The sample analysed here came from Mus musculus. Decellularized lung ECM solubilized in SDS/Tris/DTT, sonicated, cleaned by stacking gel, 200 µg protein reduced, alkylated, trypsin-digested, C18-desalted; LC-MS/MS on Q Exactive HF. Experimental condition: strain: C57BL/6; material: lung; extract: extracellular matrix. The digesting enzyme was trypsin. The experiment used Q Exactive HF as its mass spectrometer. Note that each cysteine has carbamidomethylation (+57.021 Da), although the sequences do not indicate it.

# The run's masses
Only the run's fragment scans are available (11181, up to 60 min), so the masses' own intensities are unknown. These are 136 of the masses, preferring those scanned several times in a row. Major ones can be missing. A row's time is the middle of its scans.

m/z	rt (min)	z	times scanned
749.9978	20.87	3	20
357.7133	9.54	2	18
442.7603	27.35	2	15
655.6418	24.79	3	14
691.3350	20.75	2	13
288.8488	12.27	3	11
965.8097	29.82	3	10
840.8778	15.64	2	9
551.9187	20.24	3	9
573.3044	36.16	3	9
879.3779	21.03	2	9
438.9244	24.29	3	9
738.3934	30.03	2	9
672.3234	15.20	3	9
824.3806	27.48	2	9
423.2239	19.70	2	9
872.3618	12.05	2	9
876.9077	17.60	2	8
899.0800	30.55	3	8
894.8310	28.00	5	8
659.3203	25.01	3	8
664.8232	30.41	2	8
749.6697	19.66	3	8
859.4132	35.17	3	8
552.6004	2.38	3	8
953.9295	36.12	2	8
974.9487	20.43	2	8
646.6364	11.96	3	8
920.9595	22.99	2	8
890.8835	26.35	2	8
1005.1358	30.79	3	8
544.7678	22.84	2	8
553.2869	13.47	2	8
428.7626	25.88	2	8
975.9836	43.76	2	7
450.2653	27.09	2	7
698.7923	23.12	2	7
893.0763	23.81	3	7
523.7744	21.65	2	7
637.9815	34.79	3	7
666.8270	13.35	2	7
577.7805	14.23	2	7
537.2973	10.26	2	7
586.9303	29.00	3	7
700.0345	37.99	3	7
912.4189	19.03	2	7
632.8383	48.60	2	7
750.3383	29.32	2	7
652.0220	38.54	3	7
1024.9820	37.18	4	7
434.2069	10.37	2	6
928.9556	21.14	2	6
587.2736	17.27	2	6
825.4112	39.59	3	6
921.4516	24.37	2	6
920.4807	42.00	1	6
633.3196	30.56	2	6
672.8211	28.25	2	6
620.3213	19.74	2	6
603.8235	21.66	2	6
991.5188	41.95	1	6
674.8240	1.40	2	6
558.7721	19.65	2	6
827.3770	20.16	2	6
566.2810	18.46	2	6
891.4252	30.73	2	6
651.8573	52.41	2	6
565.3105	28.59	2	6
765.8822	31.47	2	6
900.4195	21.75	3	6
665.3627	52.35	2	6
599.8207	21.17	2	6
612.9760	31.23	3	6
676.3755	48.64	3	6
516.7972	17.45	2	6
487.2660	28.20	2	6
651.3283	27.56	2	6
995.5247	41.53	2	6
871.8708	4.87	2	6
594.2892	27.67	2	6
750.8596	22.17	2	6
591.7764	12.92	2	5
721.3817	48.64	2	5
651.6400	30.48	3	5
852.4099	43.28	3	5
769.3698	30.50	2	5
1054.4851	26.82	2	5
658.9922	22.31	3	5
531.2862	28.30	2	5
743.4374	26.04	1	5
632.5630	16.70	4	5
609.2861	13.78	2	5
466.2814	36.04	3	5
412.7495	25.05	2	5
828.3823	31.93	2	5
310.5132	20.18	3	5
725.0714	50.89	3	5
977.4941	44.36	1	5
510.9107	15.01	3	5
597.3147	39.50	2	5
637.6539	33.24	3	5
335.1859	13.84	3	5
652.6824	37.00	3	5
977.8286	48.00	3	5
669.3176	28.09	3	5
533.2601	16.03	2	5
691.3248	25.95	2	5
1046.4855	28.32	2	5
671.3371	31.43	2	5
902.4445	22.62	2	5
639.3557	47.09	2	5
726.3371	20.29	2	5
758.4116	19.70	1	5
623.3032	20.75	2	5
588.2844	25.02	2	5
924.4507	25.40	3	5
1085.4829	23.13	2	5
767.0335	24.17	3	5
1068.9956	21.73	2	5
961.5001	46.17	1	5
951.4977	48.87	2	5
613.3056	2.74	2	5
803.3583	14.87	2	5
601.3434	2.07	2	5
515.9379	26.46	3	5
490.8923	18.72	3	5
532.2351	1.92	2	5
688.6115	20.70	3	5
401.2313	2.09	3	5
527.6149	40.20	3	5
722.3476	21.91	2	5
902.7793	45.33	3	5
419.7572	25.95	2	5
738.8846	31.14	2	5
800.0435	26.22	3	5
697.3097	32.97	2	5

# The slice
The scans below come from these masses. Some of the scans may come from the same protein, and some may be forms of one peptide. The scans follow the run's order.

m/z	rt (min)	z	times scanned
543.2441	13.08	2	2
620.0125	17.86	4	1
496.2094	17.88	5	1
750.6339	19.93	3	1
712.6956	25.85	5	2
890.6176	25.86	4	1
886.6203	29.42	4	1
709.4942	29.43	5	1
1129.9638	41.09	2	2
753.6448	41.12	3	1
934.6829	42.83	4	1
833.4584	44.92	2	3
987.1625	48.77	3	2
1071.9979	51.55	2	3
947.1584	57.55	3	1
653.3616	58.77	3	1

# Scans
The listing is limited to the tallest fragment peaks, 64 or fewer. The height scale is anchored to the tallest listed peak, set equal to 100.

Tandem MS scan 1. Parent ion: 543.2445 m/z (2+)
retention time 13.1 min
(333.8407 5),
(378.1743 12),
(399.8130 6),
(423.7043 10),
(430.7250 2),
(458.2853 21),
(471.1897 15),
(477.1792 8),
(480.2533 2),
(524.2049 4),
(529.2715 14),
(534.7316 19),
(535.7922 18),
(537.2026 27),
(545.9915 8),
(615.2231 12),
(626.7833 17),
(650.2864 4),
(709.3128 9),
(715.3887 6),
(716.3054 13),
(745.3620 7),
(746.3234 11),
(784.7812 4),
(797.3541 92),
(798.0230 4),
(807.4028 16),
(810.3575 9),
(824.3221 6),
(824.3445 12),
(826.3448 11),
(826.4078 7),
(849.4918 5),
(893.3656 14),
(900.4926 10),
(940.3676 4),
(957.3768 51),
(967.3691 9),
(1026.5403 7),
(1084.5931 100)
Matched peaks:
ion	m/z
y6	797.35
y7	957.38
y4	537.20
parent-NH3^2+	534.73
b7-H2O	893.37
b6	824.34
b5	709.31
y5	650.29
y7-NH3	940.37
Matches: {"KCFICDSR": "50%", "KCFLCDSR": "50%"}
I/L variants: identical fragment masses.
Protein: Laminin subunit beta-2 (Lamb2, Q61292) (or a close relative)

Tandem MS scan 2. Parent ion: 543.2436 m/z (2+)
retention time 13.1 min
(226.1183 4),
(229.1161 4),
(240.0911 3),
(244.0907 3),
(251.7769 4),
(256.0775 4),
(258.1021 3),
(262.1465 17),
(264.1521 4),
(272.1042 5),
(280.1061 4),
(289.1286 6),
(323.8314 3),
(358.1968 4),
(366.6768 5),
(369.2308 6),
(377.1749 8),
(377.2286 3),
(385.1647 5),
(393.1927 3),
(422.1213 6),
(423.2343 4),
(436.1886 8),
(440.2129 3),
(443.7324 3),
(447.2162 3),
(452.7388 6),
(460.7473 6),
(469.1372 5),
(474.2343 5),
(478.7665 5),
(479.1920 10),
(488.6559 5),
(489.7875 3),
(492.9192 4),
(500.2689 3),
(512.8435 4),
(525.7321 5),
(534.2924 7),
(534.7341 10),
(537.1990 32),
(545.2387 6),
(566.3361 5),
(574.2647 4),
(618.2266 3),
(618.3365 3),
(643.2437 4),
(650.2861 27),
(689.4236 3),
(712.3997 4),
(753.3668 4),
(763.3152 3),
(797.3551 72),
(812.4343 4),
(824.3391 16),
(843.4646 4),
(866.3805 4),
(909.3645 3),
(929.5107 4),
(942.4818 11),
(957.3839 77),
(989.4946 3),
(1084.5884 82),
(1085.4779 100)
Matched peaks:
ion	m/z
parent	1085.48
y7	957.38
y6	797.36
y4	537.20
y5	650.29
y2	262.15
b6	824.34
parent-NH3^2+	534.73
y7^2+	479.19
y3	377.17
b3	436.19
b2	289.13
b2-NH3	272.10
Matches: {"KCFICDSR": "50%", "KCFLCDSR": "50%"}
I/L variants: identical fragment masses.
Protein: Laminin subunit beta-2 (Lamb2, Q61292) (or a close relative)

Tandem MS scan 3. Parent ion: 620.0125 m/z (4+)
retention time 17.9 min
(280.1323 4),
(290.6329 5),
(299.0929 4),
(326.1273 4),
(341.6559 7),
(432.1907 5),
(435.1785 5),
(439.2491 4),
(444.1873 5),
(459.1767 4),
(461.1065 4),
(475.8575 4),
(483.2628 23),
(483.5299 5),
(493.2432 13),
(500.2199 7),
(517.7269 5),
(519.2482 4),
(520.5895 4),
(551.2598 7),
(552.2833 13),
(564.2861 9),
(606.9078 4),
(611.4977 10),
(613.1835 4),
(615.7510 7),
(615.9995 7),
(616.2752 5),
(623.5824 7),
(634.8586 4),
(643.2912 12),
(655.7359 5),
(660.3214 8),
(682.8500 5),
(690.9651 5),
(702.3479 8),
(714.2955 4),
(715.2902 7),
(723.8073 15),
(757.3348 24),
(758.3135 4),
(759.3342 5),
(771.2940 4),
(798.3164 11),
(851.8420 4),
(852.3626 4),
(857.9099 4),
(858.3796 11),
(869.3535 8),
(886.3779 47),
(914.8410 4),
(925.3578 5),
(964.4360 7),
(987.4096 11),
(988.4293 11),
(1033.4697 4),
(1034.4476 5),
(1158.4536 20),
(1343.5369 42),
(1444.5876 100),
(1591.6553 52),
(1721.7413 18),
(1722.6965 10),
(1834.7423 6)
Matched peaks:
ion	m/z
y13	1444.59
y14	1591.66
b8	886.38
y12	1343.54
b7	757.33
b5	483.26
y10	1158.45
y5	493.24
b6	643.29
a8	858.38
y6	564.29
b8-NH3	869.35
parent-NH3^4+ 13C	616.00
parent-NH3^4+	615.75
y16	1834.74
b8-NH3^2+	435.18
y15-H2O^2+	851.84
Matches: {"ARGPTCNEFTGQCHCHAGFGGR": "90%"}
Protein: Laminin subunit beta-2 (Lamb2, Q61292)

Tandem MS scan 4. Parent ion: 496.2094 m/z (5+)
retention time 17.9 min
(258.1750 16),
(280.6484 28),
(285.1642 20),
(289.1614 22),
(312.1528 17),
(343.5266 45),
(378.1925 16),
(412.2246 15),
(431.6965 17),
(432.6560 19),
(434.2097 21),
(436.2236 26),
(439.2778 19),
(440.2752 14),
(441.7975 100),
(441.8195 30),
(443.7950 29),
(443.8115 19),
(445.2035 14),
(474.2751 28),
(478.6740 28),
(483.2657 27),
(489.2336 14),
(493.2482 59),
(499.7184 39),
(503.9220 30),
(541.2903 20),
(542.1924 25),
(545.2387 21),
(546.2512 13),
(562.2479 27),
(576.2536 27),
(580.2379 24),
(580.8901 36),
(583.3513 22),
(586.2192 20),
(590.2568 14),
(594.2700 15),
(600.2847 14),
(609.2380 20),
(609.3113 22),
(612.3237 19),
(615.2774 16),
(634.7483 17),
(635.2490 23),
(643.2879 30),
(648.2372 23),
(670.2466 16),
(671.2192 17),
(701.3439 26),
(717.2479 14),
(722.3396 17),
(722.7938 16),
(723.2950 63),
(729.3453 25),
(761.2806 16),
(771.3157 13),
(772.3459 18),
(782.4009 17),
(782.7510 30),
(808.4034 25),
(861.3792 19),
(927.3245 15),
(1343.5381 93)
The same neutral mass as scan 3, in a different charge state and at about the same time. The peaks in common include that scan's b5, b6, y5 and y12.
Matched peaks:
ion	m/z
y12	1343.54
y5	493.25
y9^2+	499.72
b6	643.29
b5	483.27
y4	436.22
y7	701.34
y11-NH3^2+	635.25
y3	289.16
b3	285.16
y8	861.38
y13^2+	722.79
int. RGPT	412.22
Matches: {"ARGPTCNEFTGQCHCHAGFGGR": "99%"}
Protein: Laminin subunit beta-2 (Lamb2, Q61292)

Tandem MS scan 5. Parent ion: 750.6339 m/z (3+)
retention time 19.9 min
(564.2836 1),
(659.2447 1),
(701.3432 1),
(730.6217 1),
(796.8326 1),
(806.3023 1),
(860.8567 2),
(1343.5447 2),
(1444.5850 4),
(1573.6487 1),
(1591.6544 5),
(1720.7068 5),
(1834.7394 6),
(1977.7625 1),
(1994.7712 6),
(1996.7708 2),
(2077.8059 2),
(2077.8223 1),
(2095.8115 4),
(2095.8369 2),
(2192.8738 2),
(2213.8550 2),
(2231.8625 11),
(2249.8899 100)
Compared with scan 3, this peptide measures about 227.14 Da lighter. The peaks in common include that scan's y6, y12, y13, y14 and y16. Moved by the same mass: scan 3's b8 to 659.24 (b6 here).
Matched peaks:
ion	m/z
parent	2249.89
y17	1994.77
y16	1834.74
y14	1591.65
y15	1720.71
y13	1444.59
y19	2192.87
y18	2095.84
y15^2+	860.86
y12	1343.54
y7	701.34
y17-NH3	1977.76
y18-H2O	2077.82
b7	806.30
y6	564.28
y14-H2O	1573.65
b6	659.24
Matches: {"GPTCNEFTGQCHCHAGFGGR": "99%"}
Protein: Laminin subunit beta-2 (Lamb2, Q61292)

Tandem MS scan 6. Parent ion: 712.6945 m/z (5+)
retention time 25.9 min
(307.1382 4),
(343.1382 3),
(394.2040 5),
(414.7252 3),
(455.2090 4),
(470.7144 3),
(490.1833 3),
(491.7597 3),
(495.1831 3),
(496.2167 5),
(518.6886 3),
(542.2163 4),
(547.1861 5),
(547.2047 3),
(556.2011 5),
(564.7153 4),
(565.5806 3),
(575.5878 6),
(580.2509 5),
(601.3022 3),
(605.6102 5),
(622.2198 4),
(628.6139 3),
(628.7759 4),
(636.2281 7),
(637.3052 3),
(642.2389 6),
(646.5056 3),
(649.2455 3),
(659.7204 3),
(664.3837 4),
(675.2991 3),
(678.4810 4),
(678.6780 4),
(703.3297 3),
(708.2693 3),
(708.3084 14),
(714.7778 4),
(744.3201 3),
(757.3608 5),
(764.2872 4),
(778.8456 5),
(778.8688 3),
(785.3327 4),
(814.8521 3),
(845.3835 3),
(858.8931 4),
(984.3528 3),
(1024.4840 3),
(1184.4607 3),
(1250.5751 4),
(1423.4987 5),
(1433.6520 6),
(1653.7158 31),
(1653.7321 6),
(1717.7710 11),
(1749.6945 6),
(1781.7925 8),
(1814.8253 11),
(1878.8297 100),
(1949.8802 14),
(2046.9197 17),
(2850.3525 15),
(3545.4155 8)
Matched peaks:
ion	m/z
y18	1878.83
y20	2046.92
y6	708.31
y19	1949.88
y17-CH4SO	1717.77
y18-CH4SO	1814.83
y17	1781.79
y16^3+	575.59
y15	1653.73
int. PAPGA	394.20
y4	580.25
y14^2+	778.85
y31^5+	678.48
y2	307.14
y31^5+ 13C	678.68
y7	845.38
Matches: {"GNCFCYGHASQCAPAPGAPAHAEGM(ox)VHGACICK": "90%"}
Protein: Laminin subunit beta-2 (Lamb2, Q61292)

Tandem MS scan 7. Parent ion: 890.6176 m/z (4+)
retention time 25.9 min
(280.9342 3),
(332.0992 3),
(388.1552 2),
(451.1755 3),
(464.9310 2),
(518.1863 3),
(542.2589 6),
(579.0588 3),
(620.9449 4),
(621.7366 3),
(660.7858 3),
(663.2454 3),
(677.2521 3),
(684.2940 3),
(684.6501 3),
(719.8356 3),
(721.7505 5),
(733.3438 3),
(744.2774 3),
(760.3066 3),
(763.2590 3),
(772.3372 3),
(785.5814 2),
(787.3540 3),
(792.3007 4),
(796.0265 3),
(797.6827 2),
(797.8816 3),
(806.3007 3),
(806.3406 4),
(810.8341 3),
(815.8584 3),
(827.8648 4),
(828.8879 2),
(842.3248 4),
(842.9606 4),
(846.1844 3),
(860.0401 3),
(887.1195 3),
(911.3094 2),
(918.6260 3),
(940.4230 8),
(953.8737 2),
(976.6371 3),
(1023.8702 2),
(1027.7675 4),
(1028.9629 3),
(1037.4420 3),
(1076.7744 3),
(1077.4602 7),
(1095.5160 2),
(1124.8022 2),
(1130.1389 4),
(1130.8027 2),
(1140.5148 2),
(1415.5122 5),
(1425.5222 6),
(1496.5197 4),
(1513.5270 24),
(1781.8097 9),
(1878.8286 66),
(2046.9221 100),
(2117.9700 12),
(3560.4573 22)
The same neutral mass as scan 6, in a different charge state and at about the same time. The peaks in common include that scan's y17, y18 and y20.
Matched peaks:
ion	m/z
y20	2046.92
y18	1878.83
b13	1513.53
y21	2117.97
y17	1781.81
b12^2+	721.75
y29^3+	1027.77
b13-NH3	1496.52
y31^3+	1130.14
y30^3+	1076.77
b3	332.10
b18^2+	953.87
Matches: {"GNCFCYGHASQCAPAPGAPAHAEGM(ox)VHGACICK": "90%"}
Protein: Laminin subunit beta-2 (Lamb2, Q61292)

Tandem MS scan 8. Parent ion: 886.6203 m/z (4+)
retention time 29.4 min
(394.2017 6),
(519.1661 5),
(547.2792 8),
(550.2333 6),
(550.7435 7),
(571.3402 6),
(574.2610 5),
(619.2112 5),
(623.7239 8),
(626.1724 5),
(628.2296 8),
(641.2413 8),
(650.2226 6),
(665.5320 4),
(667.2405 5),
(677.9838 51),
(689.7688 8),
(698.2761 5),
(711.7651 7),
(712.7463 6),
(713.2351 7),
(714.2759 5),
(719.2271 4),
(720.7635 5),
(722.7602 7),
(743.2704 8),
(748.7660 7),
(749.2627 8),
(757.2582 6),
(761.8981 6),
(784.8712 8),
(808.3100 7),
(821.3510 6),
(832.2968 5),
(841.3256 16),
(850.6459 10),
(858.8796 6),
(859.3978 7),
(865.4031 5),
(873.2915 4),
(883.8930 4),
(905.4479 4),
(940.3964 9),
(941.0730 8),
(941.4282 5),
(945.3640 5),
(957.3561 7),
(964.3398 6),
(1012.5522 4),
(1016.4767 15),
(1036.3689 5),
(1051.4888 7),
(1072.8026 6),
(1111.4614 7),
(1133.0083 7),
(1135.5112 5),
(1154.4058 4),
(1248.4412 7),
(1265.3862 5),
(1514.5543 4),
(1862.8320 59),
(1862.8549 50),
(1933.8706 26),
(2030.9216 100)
Compared with scan 6, this peptide measures about 15.98 Da lighter. Shifted by that mass: that scan's y18 to 1862.85, y19 to 1933.87, y20 to 2030.92.
Matched peaks:
ion	m/z
y20	2030.92
y18	1862.85
y19	1933.87
b15^2+	841.33
b13-NH3^2+ 13C	749.26
b13-NH3^2+	748.77
b12-NH3^2+	713.24
y21^2+	1051.49
b12-H2O^2+	712.75
b18-NH3^2+	945.36
b10	1154.41
Matches: {"GNCFCYGHASQCAPAPGAPAHAEGMVHGACICK": "60%"}
Protein: Laminin subunit beta-2 (Lamb2, Q61292), if the peptide is right

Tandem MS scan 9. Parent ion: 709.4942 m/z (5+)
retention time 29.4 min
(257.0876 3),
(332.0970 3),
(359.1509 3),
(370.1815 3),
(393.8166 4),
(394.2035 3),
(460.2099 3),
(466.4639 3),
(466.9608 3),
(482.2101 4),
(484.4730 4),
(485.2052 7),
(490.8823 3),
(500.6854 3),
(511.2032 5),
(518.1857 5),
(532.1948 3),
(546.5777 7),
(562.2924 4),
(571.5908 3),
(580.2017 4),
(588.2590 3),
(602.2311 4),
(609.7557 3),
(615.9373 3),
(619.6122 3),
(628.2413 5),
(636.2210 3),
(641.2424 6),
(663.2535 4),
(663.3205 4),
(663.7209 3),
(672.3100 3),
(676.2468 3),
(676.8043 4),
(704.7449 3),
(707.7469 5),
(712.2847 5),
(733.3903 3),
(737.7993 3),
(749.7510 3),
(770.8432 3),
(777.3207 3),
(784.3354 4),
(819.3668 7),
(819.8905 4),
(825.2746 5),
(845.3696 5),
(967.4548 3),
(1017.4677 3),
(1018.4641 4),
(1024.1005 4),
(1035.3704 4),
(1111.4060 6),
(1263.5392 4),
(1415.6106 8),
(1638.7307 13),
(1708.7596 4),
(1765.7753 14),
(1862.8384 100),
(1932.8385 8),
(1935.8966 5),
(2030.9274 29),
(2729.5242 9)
Compared with scan 6, this peptide measures about 16.00 Da lighter. The peaks in common include that scan's y7. Shifted by that mass, divided by the ion's charge: scan 6's y14^2+ to 770.84, y17 to 1765.78, y18 to 1862.84, y20 to 2030.93.
Matched peaks:
ion	m/z
y18	1862.84
y20	2030.93
y17	1765.78
y15^2+	819.37
y15^3+	546.58
y7	845.37
y16	1708.76
y19^2+	967.45
b3	332.10
int. PAPGA	394.20
y14^2+	770.84
Matches: {"GNCFCYGHASQCAPAPGAPAHAEGMVHGACICK": "90%"}
Protein: Laminin subunit beta-2 (Lamb2, Q61292)

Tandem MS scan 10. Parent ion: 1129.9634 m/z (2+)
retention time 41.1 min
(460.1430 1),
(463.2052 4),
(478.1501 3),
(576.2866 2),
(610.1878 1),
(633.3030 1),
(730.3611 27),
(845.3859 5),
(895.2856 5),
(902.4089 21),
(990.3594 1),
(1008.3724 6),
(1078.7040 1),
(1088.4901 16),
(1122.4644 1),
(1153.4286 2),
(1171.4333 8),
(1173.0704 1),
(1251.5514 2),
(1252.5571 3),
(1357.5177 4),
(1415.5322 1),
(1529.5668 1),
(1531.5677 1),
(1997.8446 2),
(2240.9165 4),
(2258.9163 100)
Matched peaks:
ion	m/z
parent	2258.92
y6	730.36
y8	902.41
y9	1088.49
b9	1171.43
b8	1008.37
y7	845.39
b7	895.29
y3	463.21
b10	1357.52
y10 13C	1252.56
b4	478.15
y16	1997.84
b9-H2O	1153.43
y10	1251.55
y4	576.29
b8-H2O	990.36
b12	1529.57
y5	633.30
b4-H2O	460.14
Matches: {"TCSECQELYWGDPGLQCR": "99%"}
Protein: Laminin subunit beta-2 (Lamb2, Q61292)

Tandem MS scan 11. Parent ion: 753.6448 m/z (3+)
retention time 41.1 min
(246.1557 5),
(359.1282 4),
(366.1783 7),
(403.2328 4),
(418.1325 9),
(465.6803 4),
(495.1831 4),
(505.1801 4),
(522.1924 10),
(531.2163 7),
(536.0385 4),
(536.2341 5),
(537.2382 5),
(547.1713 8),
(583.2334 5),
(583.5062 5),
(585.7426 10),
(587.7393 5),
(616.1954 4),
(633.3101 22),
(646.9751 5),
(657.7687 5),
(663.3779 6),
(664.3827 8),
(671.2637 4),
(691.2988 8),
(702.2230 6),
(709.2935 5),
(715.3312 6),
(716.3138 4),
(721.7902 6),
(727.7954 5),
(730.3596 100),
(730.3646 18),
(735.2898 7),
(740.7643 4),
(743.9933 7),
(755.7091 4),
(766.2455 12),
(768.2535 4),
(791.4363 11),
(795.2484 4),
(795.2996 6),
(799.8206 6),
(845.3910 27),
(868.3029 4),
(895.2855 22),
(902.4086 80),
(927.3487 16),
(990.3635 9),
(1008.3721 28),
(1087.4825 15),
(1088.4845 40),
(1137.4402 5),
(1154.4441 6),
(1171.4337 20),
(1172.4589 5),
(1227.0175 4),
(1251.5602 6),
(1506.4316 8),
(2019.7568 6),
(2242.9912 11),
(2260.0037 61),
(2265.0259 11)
Same neutral mass as scan 10, at another charge and at about the same time. Shared peaks include scan 10's b8, b9, y5, y6, y7, y8, y9 and y10.
Matched peaks:
ion	m/z
y8	902.41
y9	1088.48
b8	1008.37
y7	845.39
y5	633.31
b7	895.29
b9	1171.43
y6	730.36
b6	766.25
int. YWGD	522.19
b8-H2O	990.36
y10	1251.56
y9-NH3^2+	536.23
Matches: {"TCSECQELYWGDPGLQCR": "90%"}
Protein: Laminin subunit beta-2 (Lamb2, Q61292)

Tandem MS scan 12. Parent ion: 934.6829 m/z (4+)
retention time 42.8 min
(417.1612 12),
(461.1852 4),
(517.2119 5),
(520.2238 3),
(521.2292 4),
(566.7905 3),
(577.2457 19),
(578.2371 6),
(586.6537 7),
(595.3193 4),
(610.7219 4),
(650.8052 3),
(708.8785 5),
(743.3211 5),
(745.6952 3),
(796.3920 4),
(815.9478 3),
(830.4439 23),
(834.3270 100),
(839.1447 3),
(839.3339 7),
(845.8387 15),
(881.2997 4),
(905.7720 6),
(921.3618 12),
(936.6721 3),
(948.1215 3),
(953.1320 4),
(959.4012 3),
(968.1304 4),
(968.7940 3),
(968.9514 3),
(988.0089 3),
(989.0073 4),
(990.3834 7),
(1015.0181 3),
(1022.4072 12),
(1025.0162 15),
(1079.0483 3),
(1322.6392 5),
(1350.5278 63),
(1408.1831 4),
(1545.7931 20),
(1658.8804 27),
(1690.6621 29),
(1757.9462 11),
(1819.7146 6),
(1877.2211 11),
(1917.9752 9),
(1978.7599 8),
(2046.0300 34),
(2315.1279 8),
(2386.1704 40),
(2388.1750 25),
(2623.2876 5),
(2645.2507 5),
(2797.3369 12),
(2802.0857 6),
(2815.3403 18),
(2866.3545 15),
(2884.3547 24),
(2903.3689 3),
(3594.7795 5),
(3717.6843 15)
Matched peaks:
ion	m/z
y8	834.33
y13	1350.53
b24	2386.17
b20	2046.03
y17	1690.66
b16	1658.88
b29-H2O	2884.35
b15	1545.79
y6	577.25
b28	2815.34
y17^2+	845.84
y9	921.36
b28-H2O	2797.34
y10	1022.41
b17	1757.95
b18	1917.98
y20	1978.76
b23	2315.13
b17^3+	586.65
b14^2+	708.88
y9^2+	461.19
b28^2+	1408.18
b12^2+	595.32
b29^3+	968.13
y5	520.22
b20-NH3^2+	1015.02
b19^2+	988.01
Matches: {"LSAHAHTLSLTGINELVCGAPGDAPCATSPCGGAGCR": "90%"}
Protein: Laminin subunit beta-2 (Lamb2, Q61292)

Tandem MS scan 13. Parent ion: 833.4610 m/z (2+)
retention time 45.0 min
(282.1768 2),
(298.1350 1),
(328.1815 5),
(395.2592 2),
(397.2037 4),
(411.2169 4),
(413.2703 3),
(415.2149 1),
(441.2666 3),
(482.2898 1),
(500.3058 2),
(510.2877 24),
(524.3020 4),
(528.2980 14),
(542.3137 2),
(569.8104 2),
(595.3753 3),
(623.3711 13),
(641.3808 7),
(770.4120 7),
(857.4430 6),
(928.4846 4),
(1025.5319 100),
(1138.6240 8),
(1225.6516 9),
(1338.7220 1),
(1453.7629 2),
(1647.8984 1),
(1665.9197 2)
Matched peaks:
ion	m/z
y9	1025.53
b5-H2O	510.29
b5	528.30
b6-H2O	623.37
y11	1225.65
y10	1138.62
y6	770.41
b6	641.38
y7	857.44
b3	328.18
y8	928.48
a4	413.27
b4	441.27
y10^2+	569.81
y13	1453.76
a5	500.31
y12	1338.72
Matches: {"VLDISIPASPEQIQR": "99%"}
Protein: Laminin subunit beta-2 (Lamb2, Q61292)

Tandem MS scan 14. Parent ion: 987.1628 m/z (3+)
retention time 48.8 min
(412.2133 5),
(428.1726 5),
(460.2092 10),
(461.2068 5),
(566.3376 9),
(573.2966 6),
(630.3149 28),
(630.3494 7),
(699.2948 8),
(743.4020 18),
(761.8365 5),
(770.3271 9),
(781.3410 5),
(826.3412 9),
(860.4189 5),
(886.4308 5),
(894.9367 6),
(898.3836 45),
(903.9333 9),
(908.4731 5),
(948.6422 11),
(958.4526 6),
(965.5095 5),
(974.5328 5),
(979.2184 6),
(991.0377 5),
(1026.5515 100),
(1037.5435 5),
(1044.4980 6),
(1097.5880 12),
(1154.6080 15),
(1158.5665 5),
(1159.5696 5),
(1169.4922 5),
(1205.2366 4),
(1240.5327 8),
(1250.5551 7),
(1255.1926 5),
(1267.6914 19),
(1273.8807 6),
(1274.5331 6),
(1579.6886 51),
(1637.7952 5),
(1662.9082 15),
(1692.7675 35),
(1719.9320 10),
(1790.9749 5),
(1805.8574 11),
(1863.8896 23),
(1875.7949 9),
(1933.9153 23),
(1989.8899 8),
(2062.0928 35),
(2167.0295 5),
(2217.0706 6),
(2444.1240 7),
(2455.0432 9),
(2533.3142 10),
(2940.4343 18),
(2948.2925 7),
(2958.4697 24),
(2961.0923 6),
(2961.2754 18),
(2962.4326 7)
Matched peaks: no ion series assigned
Matches: not identified

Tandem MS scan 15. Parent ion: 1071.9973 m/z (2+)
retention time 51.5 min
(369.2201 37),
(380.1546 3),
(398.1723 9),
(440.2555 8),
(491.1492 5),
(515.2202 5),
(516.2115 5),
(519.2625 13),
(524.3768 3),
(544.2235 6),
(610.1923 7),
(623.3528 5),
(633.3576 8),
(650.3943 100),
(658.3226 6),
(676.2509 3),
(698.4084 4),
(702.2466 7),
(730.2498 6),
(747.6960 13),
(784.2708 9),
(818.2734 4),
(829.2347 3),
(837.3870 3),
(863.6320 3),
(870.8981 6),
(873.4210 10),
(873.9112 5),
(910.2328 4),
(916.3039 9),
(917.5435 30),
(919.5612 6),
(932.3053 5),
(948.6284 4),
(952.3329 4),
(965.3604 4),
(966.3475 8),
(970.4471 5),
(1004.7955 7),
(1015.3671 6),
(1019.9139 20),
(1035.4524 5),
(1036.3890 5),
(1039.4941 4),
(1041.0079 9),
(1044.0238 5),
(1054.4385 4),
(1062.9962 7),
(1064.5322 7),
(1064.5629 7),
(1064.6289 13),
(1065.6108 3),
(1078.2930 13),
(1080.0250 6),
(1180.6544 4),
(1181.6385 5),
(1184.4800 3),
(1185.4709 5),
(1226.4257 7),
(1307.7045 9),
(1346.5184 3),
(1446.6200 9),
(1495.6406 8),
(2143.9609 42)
Matched peaks:
ion	m/z
y6	650.39
y3	369.22
y9	917.54
y10	1064.63
y16^2+	873.42
b3	398.17
y13	1307.70
y6-NH3	633.36
y4	440.26
parent-H2O^2+	1063.00
b10	1226.43
b6-H2O	818.27
b5	676.25
b3-H2O	380.15
Matches: {"YFSYDCGADFPGIPLAPPR": "90%"}
Protein: Laminin subunit beta-2 (Lamb2, Q61292)

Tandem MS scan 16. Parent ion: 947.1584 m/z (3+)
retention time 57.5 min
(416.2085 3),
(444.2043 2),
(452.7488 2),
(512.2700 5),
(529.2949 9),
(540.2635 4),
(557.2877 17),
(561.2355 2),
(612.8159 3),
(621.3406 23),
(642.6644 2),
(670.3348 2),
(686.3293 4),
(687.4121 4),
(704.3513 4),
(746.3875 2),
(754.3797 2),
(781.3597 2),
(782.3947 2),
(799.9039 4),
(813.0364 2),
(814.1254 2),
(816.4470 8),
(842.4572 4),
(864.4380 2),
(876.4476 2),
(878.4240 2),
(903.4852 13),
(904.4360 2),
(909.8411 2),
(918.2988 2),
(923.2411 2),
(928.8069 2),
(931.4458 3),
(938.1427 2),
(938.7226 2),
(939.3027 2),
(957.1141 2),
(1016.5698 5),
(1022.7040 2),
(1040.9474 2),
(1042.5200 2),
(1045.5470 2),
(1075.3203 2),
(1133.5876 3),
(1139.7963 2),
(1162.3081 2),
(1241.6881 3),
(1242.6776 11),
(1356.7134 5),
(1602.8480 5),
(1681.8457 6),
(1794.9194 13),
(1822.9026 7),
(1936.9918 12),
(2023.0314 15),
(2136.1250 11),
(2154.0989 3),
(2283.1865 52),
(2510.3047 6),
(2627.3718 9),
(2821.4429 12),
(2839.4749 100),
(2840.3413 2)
Matched peaks:
ion	m/z
parent	2839.47
y20	2283.19
y11^2+	621.34
b5	557.29
y18	2023.03
y16	1794.92
y8	903.49
b17	1936.99
y19	2136.13
a5	529.29
y7	816.45
y22	2510.30
y15	1681.85
y9	1016.57
y12	1356.71
b6	704.35
y6	687.41
b5-NH3	540.26
b14^2+	799.90
y11	1241.69
a4	416.21
y20-NH3^2+	1133.59
b9	1045.55
y12-NH3^2+	670.33
b4	444.20
Matches: {"LTDNIFLEVLHSTDPQLSEAQSILR": "99%"}
Protein: Deoxynucleoside triphosphate triphosphohydrolase SAMHD1 (Samhd1, Q60710)

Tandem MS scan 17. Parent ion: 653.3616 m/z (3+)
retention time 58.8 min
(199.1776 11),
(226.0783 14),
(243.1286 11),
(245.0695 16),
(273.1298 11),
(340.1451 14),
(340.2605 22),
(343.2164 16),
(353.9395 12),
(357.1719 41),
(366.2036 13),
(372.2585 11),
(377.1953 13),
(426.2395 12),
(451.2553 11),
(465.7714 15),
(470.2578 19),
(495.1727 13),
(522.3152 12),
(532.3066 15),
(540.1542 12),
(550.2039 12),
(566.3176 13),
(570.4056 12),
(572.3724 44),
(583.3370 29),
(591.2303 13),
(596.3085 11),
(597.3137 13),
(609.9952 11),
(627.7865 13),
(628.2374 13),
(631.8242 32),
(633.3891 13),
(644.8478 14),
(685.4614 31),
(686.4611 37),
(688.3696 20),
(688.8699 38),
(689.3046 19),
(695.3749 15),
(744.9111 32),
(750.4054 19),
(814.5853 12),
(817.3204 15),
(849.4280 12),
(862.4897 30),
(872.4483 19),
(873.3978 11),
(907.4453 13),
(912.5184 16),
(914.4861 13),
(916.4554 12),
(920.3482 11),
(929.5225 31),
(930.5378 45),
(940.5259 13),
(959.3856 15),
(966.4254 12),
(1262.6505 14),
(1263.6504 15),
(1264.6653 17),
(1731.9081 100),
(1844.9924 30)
Matched peaks:
ion	m/z
y15	1731.91
y5	572.37
int. LNE	357.17
y13^2+	744.91
y11^2+	631.82
y8	929.52
y6	685.46
y16	1844.99
b5	583.34
y12^2+	688.37
b4	470.26
y11 13C	1263.65
y11	1262.65
y16-NH3^2+	914.49
b5-NH3	566.32
y10^2+	596.31
y3	372.26
a2	199.18
Matches: {"LLNEIIADFDELLSKPK": "99%"}
Protein: Adenylate cyclase type 4 (Adcy4, Q91WF3)

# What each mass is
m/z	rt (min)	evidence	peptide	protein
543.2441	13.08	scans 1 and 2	KCFICDSR (I or L uncertain)	Lamb2 (or a close relative)
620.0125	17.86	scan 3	ARGPTCNEFTGQCHCHAGFGGR	Lamb2
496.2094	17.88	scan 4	ARGPTCNEFTGQCHCHAGFGGR	Lamb2
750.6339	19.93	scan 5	GPTCNEFTGQCHCHAGFGGR	Lamb2
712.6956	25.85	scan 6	GNCFCYGHASQCAPAPGAPAHAEGM(ox)VHGACICK	Lamb2
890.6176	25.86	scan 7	GNCFCYGHASQCAPAPGAPAHAEGM(ox)VHGACICK	Lamb2
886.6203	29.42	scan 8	GNCFCYGHASQCAPAPGAPAHAEGMVHGACICK (uncertain)	Lamb2, if the peptide is right
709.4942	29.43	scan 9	GNCFCYGHASQCAPAPGAPAHAEGMVHGACICK	Lamb2
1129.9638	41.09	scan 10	TCSECQELYWGDPGLQCR	Lamb2
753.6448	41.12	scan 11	TCSECQELYWGDPGLQCR	Lamb2
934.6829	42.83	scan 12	LSAHAHTLSLTGINELVCGAPGDAPCATSPCGGAGCR	Lamb2
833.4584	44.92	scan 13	VLDISIPASPEQIQR	Lamb2
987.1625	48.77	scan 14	unlabelled	-
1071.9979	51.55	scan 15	YFSYDCGADFPGIPLAPPR	Lamb2
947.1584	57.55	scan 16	LTDNIFLEVLHSTDPQLSEAQSILR	Samhd1
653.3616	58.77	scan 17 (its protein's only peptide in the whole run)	LLNEIIADFDELLSKPK	Adcy4 (rests on one peptide)

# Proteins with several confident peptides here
- Scans 1, 2, 3, 4, 5, 6, 7, 9, 10, 11, 12, 13 and 15: 8 peptides of Laminin subunit beta-2 (Lamb2, Q61292). These scans cover residues 90-97, 180-198, 284-316, 1103-1142, 1394-1430 and 1541-1555 of its 1799 residues. 1 of the peptides could also come from a close relative. Scan 8 may belong here too.